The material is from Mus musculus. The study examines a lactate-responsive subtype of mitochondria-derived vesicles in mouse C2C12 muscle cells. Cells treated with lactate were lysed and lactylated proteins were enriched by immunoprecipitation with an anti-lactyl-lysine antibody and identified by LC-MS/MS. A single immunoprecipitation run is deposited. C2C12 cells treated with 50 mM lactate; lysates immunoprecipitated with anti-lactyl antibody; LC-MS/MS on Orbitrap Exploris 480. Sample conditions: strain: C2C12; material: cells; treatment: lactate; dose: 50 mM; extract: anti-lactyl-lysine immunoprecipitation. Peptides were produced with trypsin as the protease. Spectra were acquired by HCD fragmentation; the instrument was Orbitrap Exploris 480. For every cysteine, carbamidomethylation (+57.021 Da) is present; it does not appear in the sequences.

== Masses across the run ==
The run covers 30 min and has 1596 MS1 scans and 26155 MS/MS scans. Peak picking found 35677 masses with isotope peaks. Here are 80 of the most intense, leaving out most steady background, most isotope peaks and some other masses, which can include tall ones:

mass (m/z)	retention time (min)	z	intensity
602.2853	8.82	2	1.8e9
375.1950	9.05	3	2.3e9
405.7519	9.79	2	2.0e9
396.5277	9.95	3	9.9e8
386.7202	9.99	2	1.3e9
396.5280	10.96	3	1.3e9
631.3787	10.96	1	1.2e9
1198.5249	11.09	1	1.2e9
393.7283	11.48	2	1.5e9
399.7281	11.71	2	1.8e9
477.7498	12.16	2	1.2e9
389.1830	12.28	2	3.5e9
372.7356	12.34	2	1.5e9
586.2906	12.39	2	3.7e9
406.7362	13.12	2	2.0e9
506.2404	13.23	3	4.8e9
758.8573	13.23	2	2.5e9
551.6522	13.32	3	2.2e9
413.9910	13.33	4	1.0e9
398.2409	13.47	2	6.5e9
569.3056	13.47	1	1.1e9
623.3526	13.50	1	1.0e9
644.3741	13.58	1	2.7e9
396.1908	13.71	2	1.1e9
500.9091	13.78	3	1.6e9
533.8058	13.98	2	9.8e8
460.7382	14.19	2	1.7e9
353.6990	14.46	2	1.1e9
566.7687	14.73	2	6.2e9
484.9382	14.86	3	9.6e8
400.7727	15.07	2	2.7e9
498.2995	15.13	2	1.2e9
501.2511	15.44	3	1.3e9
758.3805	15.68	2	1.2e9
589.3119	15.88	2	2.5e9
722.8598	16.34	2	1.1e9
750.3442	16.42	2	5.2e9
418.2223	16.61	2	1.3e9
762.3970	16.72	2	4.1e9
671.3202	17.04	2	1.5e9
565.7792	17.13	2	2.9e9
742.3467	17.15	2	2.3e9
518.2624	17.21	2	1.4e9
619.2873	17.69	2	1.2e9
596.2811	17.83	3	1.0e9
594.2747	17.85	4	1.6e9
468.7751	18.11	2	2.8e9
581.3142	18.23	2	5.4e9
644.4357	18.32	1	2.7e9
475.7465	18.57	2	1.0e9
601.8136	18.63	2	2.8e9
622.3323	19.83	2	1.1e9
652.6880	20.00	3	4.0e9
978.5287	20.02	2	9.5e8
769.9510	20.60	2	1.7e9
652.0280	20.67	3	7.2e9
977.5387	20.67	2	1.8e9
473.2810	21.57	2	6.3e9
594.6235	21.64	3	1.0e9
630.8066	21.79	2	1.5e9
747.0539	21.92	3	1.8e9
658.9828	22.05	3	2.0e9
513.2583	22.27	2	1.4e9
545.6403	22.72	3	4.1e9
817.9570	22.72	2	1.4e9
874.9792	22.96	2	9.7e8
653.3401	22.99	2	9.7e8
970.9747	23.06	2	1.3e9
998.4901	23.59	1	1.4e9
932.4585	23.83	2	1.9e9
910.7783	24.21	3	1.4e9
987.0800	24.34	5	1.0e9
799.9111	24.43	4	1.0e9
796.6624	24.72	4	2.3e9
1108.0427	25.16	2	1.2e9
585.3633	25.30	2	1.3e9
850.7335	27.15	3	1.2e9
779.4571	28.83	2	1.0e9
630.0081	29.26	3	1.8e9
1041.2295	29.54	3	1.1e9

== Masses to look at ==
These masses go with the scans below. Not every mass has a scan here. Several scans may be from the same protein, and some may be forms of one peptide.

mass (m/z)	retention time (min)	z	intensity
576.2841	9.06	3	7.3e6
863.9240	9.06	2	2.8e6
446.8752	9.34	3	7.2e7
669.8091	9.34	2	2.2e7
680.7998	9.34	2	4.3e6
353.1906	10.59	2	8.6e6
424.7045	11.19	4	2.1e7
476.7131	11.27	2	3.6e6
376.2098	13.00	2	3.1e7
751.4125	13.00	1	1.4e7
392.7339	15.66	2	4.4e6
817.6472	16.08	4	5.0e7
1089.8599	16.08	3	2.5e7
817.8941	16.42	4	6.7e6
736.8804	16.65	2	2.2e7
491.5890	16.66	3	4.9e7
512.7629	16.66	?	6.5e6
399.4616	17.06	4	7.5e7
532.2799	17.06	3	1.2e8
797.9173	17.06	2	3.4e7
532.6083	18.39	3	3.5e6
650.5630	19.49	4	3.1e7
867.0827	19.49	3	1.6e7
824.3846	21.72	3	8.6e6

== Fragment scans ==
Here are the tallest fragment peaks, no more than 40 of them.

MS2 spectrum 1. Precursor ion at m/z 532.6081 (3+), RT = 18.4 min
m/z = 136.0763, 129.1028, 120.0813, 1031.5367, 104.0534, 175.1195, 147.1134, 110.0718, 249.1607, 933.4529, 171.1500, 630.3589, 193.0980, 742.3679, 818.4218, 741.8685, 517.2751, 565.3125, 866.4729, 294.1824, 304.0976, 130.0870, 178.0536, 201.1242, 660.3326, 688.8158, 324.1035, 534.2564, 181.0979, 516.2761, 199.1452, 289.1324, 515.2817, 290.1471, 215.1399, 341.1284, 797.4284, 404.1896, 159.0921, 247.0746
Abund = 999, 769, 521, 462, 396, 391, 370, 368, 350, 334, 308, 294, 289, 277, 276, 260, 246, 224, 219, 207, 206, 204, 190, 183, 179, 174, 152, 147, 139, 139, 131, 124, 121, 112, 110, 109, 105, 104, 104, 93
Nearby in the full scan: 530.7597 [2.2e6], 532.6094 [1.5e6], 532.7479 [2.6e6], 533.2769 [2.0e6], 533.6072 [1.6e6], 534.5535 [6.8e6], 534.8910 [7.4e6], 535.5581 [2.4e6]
Candidate sequences:
1. IYCKPHFN[Deamidated]QLFK (confidence 0.60)
2. IYCKPHFNQ[Deamidated]LFK (confidence 0.35)
Positional isomers that this scan does not fully resolve.
Peak labels for the first candidate:
- Imm-H, 110.07
- Imm-F, 120.08
- y1-18, 129.10
- y1-17, 130.09
- Imm-Y, 136.08
- y1, 147.11
- a2, 249.16
- internal CK, 289.13
- y2, 294.18
- internal YC, 324.10
- y8^2, 516.28
- y10^2, 660.33
- y11^2, 741.87
- y11^2 M+1, 742.37
- y6, 797.43
- y8, 1031.54

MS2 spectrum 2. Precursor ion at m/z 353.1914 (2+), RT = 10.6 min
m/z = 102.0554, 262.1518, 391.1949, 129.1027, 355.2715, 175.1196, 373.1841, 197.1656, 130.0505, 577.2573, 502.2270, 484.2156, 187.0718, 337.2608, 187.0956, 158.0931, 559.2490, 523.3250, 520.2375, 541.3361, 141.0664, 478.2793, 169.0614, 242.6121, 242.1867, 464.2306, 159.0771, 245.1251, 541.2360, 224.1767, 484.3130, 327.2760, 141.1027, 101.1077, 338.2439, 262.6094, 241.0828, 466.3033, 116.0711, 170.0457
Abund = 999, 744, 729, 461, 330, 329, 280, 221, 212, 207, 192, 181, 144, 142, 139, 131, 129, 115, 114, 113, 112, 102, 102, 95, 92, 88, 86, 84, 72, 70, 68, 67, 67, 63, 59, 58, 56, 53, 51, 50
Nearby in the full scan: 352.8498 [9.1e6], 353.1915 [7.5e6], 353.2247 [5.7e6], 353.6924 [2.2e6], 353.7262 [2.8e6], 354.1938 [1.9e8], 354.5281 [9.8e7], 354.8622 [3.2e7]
Candidate sequences:
1. LAGMTGR (confidence 0.70)
Peak labels:
- y1-17, 158.09
- y1, 175.12
- b4, 373.18
- y4, 464.23

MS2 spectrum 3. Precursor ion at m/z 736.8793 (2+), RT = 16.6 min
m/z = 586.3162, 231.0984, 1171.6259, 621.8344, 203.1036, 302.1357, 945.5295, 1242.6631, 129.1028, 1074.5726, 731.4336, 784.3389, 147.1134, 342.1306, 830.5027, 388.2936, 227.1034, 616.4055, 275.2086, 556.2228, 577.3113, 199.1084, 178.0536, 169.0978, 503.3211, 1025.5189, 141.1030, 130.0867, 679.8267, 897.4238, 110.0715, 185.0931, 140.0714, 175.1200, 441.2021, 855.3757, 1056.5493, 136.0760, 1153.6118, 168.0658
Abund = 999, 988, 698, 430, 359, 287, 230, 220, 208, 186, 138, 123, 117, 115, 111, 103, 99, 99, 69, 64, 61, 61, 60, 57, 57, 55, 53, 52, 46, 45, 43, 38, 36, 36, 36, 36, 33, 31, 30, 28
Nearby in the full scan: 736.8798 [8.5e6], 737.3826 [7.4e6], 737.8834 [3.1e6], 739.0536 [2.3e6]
Candidate sequences:
1. TEAPEDVDLDLKK (confidence 0.99)
Peak labels:
- y1-18, 129.10
- y1-17, 130.09
- internal AP-28, 141.10
- y1, 147.11
- internal AP, 169.10
- internal PE-28, 199.11
- a2, 203.10
- internal PE, 227.10
- b2, 231.10
- y2, 275.21
- b3, 302.14
- internal PED, 342.13
- y3, 388.29
- internal PEDV, 441.20
- y4, 503.32
- y10-18^2, 577.31
- y10^2, 586.32
- y5, 616.41
- y11^2, 621.83
- y6, 731.43
- y7, 830.50
- y8, 945.53
- y9, 1074.57
- y10-18, 1153.61
- y10, 1171.63
- y11, 1242.66

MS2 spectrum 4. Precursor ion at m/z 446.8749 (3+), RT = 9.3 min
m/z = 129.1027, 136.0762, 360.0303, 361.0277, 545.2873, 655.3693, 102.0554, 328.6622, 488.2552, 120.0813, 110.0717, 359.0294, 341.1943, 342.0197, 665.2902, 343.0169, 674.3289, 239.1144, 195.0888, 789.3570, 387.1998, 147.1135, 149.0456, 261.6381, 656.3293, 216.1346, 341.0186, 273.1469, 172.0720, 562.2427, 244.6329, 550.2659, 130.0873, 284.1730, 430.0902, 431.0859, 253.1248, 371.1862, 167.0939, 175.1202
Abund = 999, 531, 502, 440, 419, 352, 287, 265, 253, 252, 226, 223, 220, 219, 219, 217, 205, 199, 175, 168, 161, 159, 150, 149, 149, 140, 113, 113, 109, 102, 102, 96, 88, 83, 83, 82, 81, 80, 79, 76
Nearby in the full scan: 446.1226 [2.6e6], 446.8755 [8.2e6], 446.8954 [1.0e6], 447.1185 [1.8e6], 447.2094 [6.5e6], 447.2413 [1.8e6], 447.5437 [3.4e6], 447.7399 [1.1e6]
Candidate sequences:
1. SKGNYDEGFGHK (confidence 0.99)
Peak labels:
- Imm-E, 102.06
- Imm-H, 110.07
- Imm-F, 120.08
- y1-18, 129.10
- y1-17, 130.09
- Imm-Y, 136.08
- y1, 147.11
- internal GH-28, 167.09
- internal GN, 172.07
- internal GH, 195.09
- b2, 216.13
- y4^2, 244.63
- y5^2, 273.15
- y2, 284.17
- y6-18^2, 328.66
- y3, 341.19
- b4, 387.20
- y5, 545.29
- b5, 550.27
- y10^2, 562.24
- b6, 665.29
- y6, 674.33
- y7, 789.36

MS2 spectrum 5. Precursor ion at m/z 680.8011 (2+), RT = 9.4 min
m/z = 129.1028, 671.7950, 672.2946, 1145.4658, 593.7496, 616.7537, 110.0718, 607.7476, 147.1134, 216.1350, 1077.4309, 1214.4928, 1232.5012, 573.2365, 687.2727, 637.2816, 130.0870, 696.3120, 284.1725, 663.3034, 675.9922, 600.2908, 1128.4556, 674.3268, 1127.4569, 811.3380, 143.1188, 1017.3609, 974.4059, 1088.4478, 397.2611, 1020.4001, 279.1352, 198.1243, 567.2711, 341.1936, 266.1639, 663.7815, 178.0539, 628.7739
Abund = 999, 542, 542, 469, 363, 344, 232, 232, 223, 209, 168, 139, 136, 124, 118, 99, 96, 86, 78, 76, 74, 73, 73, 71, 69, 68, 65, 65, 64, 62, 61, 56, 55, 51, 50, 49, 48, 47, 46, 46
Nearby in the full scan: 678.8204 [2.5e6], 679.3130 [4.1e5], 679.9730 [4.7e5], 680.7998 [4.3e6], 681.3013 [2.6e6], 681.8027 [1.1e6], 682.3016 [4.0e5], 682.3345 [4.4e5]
Compared with scan 4, the neutral mass is about 21.98 Da heavier. The peaks in common include that scan's b2, y1, y2, y3 and y6. Moved by the same mass, divided by the ion's charge: scan 4's b6 to 687.27, y7 to 811.34, y10^2 to 573.24.
Candidate sequences:
1. SKGNYDEGFGHK with a sodium ion in place of a proton (+21.982 Da); the site is not settled (confidence 0.90)
Peak labels:
- Imm-H, 110.07
- y1-18, 129.10
- y1-17, 130.09
- y1, 147.11
- b2-18, 198.12
- b2, 216.14
- y2-18, 266.16
- y2, 284.17
- y3, 341.19
- y10^2, 573.24
- b11^2, 607.75
- y11-17^2, 628.77
- y11^2, 637.28
- p-18^2, 671.80
- p-18^2 M+1, 672.29
- y6, 674.33
- b6, 687.27
- y7, 811.34
- y8, 974.41
- b9, 1020.40
- b10, 1077.43
- y9, 1088.45
- y10-18, 1127.46
- y10-18 M+1, 1128.46
- y10, 1145.47
- b11, 1214.49

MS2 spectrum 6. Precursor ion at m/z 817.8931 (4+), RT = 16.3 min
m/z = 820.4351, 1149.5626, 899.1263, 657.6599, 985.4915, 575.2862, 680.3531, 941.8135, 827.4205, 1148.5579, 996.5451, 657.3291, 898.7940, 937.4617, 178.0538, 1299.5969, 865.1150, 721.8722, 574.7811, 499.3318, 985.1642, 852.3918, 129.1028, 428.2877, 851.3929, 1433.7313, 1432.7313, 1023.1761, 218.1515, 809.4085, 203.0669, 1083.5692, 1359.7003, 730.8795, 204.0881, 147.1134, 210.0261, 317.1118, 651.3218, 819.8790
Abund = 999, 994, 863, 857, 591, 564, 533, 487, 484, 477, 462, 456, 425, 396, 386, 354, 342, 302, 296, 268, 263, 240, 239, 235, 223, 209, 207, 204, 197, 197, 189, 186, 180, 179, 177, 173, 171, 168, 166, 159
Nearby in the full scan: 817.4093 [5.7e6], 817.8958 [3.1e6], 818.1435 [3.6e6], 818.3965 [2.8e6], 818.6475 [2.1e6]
Candidate sequences:
1. SDNEETLGRPAQ[Deamidated]PPNAGESPHSPGVEDAPIAK (confidence 0.65)
2. SDN[Deamidated]EETLGRPAQPPNAGESPHSPGVEDAPIAK (confidence 0.10)
Positional isomers that this scan does not fully resolve.
Peak labels for the first candidate:
- y1-18, 129.10
- y1, 147.11
- b2, 203.07
- y2, 218.15
- b3, 317.11
- y4, 428.29
- y5, 499.33
- y20^3, 657.33
- y20^3 M+1, 657.66
- y25^3, 827.42
- y26^3, 865.12
- y27^3, 898.79
- y27^3 M+1, 899.13
- y28^3, 941.81
- y20^2, 985.49
- y10, 996.55
- y11, 1083.57
- b12, 1299.60

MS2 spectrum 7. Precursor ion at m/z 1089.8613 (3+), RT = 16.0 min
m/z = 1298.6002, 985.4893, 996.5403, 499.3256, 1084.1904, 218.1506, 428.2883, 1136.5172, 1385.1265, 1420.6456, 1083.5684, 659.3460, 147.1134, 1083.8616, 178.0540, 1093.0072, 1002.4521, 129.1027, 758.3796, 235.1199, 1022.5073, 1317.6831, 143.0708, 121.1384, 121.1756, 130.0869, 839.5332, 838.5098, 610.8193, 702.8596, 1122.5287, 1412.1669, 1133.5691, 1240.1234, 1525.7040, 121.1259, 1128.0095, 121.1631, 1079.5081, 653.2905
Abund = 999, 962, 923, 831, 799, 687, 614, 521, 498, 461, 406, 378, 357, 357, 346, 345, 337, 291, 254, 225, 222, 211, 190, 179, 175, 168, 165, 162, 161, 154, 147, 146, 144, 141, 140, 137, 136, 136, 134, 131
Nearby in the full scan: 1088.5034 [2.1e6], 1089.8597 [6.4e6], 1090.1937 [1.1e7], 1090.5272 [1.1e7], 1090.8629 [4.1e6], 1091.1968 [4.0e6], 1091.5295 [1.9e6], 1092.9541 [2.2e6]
Candidate sequences:
1. SDNEETLGRPAQPPNAGESPHSPGVEDAPIAK (confidence 0.90)
Peak labels:
- y1-18, 129.10
- y1-17, 130.09
- y1, 147.11
- y2, 218.15
- internal PH, 235.12
- y4, 428.29
- y5, 499.33
- y12^2, 610.82
- y13^2, 659.35
- y14^2, 702.86
- y15-18^2, 758.38
- y20^2, 985.49
- y10, 996.54
- b9, 1002.45
- y30^3, 1022.51
- y11, 1083.57
- p-18^3, 1083.86
- p-17^3, 1084.19
- b21^2, 1093.01
- b22-17^2, 1128.01
- y23^2, 1133.57
- b22^2, 1136.52
- y25^2, 1240.12
- b12, 1298.60
- y13, 1317.68
- b27^2, 1385.13
- b28^2, 1420.65
- b30^2, 1525.70

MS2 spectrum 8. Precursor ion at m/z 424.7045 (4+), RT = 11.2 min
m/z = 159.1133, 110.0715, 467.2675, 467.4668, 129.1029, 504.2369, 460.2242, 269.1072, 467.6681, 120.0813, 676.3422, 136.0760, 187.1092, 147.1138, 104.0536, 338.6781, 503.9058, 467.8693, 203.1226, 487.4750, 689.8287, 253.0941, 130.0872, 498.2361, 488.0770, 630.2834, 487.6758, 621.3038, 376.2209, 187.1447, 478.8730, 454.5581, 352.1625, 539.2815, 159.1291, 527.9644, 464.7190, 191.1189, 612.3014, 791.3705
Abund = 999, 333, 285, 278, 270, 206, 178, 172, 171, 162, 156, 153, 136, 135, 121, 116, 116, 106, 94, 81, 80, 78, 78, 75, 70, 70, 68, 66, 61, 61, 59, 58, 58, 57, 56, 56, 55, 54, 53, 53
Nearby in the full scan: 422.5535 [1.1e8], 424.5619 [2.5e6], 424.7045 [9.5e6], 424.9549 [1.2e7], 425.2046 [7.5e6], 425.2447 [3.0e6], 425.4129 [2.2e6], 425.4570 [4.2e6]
Candidate sequences: no reliable match

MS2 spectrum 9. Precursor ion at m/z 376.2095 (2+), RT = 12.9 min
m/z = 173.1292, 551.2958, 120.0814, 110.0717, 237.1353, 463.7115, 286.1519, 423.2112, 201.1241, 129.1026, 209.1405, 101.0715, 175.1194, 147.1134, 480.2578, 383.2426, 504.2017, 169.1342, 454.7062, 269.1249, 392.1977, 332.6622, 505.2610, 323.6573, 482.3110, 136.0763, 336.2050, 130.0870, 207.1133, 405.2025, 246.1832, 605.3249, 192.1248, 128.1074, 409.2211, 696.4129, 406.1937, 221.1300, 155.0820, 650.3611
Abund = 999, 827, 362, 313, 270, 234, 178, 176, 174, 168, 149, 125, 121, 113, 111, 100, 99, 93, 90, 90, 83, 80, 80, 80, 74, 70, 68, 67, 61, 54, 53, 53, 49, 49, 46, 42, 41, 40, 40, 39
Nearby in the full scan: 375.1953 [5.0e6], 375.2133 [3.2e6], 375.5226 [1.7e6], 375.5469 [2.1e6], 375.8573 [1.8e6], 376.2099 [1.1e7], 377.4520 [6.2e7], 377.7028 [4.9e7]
Candidate sequences:
1. TVAASFR (confidence 0.98)
Peak labels:
- Imm-F, 120.08
- a2, 173.13
- y1, 175.12
- b2, 201.12
- y3-17, 392.20
- y3, 409.22
- y4, 480.26
- y5, 551.30
- y6, 650.36

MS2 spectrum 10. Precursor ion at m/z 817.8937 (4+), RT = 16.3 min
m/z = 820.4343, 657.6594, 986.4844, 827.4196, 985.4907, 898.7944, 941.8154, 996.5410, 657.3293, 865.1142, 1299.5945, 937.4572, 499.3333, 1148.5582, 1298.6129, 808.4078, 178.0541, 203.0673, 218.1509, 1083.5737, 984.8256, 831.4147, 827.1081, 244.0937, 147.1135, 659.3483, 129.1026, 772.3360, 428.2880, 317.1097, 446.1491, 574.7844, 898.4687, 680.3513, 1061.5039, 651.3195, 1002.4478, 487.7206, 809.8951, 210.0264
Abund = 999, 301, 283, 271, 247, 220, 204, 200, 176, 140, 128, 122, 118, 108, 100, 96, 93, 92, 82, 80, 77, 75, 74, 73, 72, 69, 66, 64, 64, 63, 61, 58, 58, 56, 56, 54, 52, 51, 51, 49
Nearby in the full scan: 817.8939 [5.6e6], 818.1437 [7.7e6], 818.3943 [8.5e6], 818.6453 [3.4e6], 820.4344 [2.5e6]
Candidate sequences:
1. SDNEETLGRPAQPPNAGESPHSPGVEDAPIAK as its M+1 isotope (confidence 0.30)
2. SDNEETLGRPAQ[Deamidated]PPNAGESPHSPGVEDAPIAK (confidence 0.25)
3. SDNEETLGRPAQPPN[Deamidated]AGESPHSPGVEDAPIAK (confidence 0.25)
Peak labels for the first candidate:
- y1-18, 129.10
- y1, 147.11
- b2, 203.07
- y2, 218.15
- b3, 317.11
- y4, 428.29
- b4, 446.15
- y20^3, 657.33
- y20^3 M+1, 657.66
- y13^2, 659.35
- y17^2, 831.41
- y27^3, 898.47
- y20^2, 985.49
- y10, 996.54
- b9, 1002.45
- y11, 1083.57
- b12, 1298.61

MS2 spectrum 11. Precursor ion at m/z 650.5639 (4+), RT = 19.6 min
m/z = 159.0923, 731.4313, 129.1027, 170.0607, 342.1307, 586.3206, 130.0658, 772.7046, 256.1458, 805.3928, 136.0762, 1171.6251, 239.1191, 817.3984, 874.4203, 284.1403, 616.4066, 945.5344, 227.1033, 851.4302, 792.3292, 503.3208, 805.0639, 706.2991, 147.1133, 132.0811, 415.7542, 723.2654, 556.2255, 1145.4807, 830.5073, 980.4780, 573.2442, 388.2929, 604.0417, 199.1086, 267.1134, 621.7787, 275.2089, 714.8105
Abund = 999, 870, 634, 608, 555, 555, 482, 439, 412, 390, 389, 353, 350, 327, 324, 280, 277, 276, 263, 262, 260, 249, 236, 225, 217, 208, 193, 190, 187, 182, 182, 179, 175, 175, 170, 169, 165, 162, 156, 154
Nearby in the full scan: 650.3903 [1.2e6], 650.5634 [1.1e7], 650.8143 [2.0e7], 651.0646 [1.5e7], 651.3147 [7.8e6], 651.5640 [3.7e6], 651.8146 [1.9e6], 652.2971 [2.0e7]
Relative to scan 3, the neutral mass is about 1126.48 Da heavier. Recurring here: scan 3's y3, y4, y5, y6, y7, y8, y10 and y10^2.
Candidate sequences:
1. WPPEDDVCKTEAPEDVDLDLKK (confidence 0.99)
Peak labels:
- y1-18, 129.10
- y1, 147.11
- Imm-W, 159.09
- internal PE-28, 199.11
- internal PE, 227.10
- a2, 256.15
- y2, 275.21
- b2, 284.14
- internal PED, 342.13
- y3, 388.29
- y7^2, 415.75
- y4, 503.32
- internal PEDDV, 556.23
- y10^2, 586.32
- y21^4, 604.04
- y5, 616.41
- b12-17^2, 706.30
- b12^2, 714.81
- y6, 731.43
- y20^3, 772.70
- y21^3, 805.06
- y21^3 M+1, 805.39
- y7, 830.51
- y8, 945.53
- y10, 1171.63

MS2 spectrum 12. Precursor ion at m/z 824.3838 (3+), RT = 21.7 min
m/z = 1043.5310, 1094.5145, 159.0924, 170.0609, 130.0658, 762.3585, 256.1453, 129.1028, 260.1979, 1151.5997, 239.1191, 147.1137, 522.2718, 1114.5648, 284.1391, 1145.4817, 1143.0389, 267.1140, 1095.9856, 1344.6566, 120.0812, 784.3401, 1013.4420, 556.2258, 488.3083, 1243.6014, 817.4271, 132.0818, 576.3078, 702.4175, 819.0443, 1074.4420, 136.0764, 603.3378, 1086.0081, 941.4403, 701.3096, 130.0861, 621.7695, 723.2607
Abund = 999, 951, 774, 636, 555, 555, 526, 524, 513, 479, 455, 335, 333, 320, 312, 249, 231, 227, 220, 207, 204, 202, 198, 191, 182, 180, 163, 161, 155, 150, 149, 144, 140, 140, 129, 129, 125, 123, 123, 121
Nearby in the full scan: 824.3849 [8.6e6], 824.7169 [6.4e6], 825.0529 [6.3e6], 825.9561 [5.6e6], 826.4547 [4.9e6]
Compared with scan 11, the neutral mass is about 128.10 Da lighter. The peaks in common include scan 11's b2 and y1. Moved by the same mass: that scan's y3 to 260.20 (y2 here), y5 to 488.31 (y4 here), y6 to 603.34 (y5 here), y8 to 817.43 (y7 here), y10 to 1043.53 (y9 here).
Candidate sequences:
1. WPPEDDVCKTEAPEDVDLDLK (confidence 0.99)
Peak labels:
- y1-18, 129.10
- y1-17, 130.09
- y1, 147.11
- Imm-W, 159.09
- a2, 256.15
- y2, 260.20
- b2, 284.14
- y4, 488.31
- y9^2, 522.27
- internal PEDDV, 556.23
- y5, 603.34
- y20^3, 762.36
- y7, 817.43
- y9, 1043.53
- y19-17^2, 1086.01
- y19^2, 1094.51
- y10, 1114.56
- y20^2, 1143.04
- y11, 1243.60
- y12, 1344.66

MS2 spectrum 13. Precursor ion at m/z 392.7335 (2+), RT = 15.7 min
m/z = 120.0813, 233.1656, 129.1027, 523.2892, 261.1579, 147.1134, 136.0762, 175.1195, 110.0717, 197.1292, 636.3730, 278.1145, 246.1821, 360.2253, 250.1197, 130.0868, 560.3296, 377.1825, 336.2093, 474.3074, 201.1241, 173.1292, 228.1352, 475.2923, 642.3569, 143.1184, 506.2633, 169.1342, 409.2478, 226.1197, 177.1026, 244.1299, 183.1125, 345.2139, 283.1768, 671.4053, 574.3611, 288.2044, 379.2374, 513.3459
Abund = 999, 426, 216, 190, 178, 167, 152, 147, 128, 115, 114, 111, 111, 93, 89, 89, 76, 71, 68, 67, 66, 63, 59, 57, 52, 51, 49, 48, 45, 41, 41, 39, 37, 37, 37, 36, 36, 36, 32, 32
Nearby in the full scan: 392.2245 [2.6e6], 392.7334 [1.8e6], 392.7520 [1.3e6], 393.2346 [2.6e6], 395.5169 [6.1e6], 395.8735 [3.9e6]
Candidate sequences:
1. [Gln->pyro-Glu]-QLSVQVK (confidence 0.90)
Peak labels:
- y1-18, 129.10
- y1-17, 130.09
- y1, 147.11
- a2, 197.13
- y2, 246.18
- y5, 560.33

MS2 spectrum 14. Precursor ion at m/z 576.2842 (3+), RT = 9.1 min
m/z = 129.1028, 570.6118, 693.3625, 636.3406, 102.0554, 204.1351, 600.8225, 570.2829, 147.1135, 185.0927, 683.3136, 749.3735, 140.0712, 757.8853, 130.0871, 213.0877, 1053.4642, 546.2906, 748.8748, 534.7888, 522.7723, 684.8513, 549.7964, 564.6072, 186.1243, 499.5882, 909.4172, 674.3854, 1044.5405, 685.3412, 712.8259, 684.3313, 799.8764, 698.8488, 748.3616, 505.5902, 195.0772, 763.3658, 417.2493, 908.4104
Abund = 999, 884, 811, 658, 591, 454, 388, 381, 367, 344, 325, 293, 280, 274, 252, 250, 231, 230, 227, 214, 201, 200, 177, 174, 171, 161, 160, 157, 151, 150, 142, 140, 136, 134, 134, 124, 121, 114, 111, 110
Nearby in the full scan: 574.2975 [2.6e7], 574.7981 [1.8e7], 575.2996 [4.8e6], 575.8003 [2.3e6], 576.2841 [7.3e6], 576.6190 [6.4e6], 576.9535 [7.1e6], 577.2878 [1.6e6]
Candidate sequences:
1. [Gln->pyro-Glu]-QTENARPSGEKENVGK (confidence 0.99)
Peak labels:
- Imm-E, 102.06
- y1-18, 129.10
- y1-17, 130.09
- y1, 147.11
- a2, 185.09
- y2-18, 186.12
- b2-18, 195.08
- y2, 204.14
- b2, 213.09
- y4, 417.25
- y14^3, 505.59
- y10^2, 522.77
- y5, 546.29
- p-18^3, 570.28
- p-17^3, 570.61
- y11^2, 600.82
- y12^2, 636.34
- y6, 674.39
- b6, 683.31
- y13-17^2, 684.85
- y13^2, 693.36
- b13^2, 712.83
- y14-18^2, 748.87
- y14-17^2, 749.37
- y14^2, 757.89
- y10, 1044.54
- b10, 1053.46

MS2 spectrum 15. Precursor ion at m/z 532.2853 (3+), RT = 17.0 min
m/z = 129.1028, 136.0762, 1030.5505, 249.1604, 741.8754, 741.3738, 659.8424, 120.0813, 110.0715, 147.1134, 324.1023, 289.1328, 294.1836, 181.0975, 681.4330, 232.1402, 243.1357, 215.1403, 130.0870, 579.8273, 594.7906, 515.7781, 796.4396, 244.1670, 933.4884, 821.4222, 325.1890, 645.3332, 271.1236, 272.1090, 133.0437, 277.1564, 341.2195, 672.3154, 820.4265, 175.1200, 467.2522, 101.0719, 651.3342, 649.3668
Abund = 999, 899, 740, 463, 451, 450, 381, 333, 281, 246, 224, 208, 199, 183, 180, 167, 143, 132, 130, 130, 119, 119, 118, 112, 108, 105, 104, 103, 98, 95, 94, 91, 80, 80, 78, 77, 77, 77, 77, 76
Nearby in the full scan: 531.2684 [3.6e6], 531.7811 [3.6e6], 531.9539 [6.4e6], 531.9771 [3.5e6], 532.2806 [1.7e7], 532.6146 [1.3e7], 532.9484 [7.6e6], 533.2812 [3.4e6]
Candidate sequences:
1. IYCKPHFNQLFK (confidence 0.90)
Peak labels:
- Imm-Q, 101.07
- Imm-H, 110.07
- Imm-F, 120.08
- y1-18, 129.10
- y1-17, 130.09
- Imm-C(cam), 133.04
- Imm-Y, 136.08
- y1, 147.11
- a2, 249.16
- b2, 277.16
- internal CK, 289.13
- y2, 294.18
- internal YC, 324.10
- y5^2, 325.19
- y7^2, 467.25
- y8^2, 515.78
- y9^2, 579.83
- b9^2, 594.79
- y5, 649.37
- b10^2, 651.33
- y10^2, 659.84
- y11^2, 741.37
- y11^2 M+1, 741.88
- y6, 796.44
- y7, 933.49
- y8, 1030.55

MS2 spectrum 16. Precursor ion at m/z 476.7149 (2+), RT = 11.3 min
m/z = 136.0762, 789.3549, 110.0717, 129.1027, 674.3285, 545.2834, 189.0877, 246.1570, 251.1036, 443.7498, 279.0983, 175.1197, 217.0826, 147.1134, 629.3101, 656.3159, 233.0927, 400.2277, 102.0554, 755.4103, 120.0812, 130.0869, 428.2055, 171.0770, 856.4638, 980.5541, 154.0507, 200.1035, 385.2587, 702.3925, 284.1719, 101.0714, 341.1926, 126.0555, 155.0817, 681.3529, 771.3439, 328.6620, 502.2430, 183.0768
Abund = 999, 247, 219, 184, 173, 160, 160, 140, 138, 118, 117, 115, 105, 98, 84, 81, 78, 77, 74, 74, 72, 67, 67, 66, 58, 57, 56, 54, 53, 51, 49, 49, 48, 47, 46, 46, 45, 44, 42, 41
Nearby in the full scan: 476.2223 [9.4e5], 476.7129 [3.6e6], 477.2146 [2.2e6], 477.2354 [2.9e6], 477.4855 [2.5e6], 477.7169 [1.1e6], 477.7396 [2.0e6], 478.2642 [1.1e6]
Compared with scan 4, the neutral mass is about 386.19 Da lighter. The peaks in common include that scan's y1, y2, y3, y5, y6 and y7. Shifted by that mass: that scan's b6 to 279.10 (b2 here).
Candidate sequences:
1. YDEGFGHK (confidence 0.99)
Peak labels:
- Imm-E, 102.06
- Imm-H, 110.07
- Imm-F, 120.08
- y1-18, 129.10
- y1-17, 130.09
- Imm-Y, 136.08
- y1, 147.11
- a2, 251.10
- b2, 279.10
- y2, 284.17
- y6-18^2, 328.66
- y3, 341.19
- y5, 545.28
- y6-18, 656.32
- y6, 674.33
- y7-18, 771.34
- y7, 789.35

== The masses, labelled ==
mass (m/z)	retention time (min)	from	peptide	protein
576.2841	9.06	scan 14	[Gln->pyro-Glu]-QTENARPSGEKENVGK	Lima1
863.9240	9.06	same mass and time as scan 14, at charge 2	[Gln->pyro-Glu]-QTENARPSGEKENVGK	Lima1
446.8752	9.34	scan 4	SKGNYDEGFGHK	Lima1 (or a close relative)
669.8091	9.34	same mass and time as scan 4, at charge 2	SKGNYDEGFGHK	Lima1 (or a close relative)
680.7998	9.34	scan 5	SKGNYDEGFGHK and a sodium ion in place of a proton (+21.982 Da), position not fixed by the fragments	Lima1 (or a close relative)
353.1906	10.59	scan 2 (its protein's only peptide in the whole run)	LAGMTGR (uncertain)	Spg7, if the peptide is right (rests on one peptide)
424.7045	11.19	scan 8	unassigned	-
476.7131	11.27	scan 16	YDEGFGHK	Lima1 (or a close relative)
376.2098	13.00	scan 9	TVAASFR	Lima1
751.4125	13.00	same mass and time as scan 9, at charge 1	TVAASFR	Lima1
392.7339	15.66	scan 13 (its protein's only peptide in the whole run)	[Gln->pyro-Glu]-QLSVQVK	Ankar (rests on one peptide)
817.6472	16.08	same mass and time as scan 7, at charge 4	SDNEETLGRPAQPPNAGESPHSPGVEDAPIAK	Lima1
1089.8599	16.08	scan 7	SDNEETLGRPAQPPNAGESPHSPGVEDAPIAK	Lima1
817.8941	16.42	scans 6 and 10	SDNEETLGRPAQ[Deamidated]PPNAGESPHSPGVEDAPIAK (uncertain)	Lima1, if the peptide is right
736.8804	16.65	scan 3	TEAPEDVDLDLKK	Lima1
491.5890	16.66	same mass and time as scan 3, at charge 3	TEAPEDVDLDLKK	Lima1
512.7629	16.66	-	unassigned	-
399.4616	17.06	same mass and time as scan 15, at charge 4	IYCKPHFNQLFK	Lima1
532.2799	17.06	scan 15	IYCKPHFNQLFK	Lima1
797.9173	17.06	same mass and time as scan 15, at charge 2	IYCKPHFNQLFK	Lima1
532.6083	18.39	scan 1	IYCKPHFN[Deamidated]QLFK (site uncertain)	Lima1
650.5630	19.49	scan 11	WPPEDDVCKTEAPEDVDLDLKK	Lima1
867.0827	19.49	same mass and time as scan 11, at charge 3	WPPEDDVCKTEAPEDVDLDLKK	Lima1
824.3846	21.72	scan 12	WPPEDDVCKTEAPEDVDLDLK	Lima1

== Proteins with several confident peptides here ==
- Scans 1, 3, 4, 5, 7, 9, 10, 11, 12, 14, 15 and 16: 9 peptides of LIM domain and actin-binding protein 1 (Lima1, Q9ERG0). These scans cover residues 434-457, 467-498, 554-575, 590-596 and 634-649 of its 753 residues. 2 of the peptides could also come from a close relative. Scan 6 may belong here too.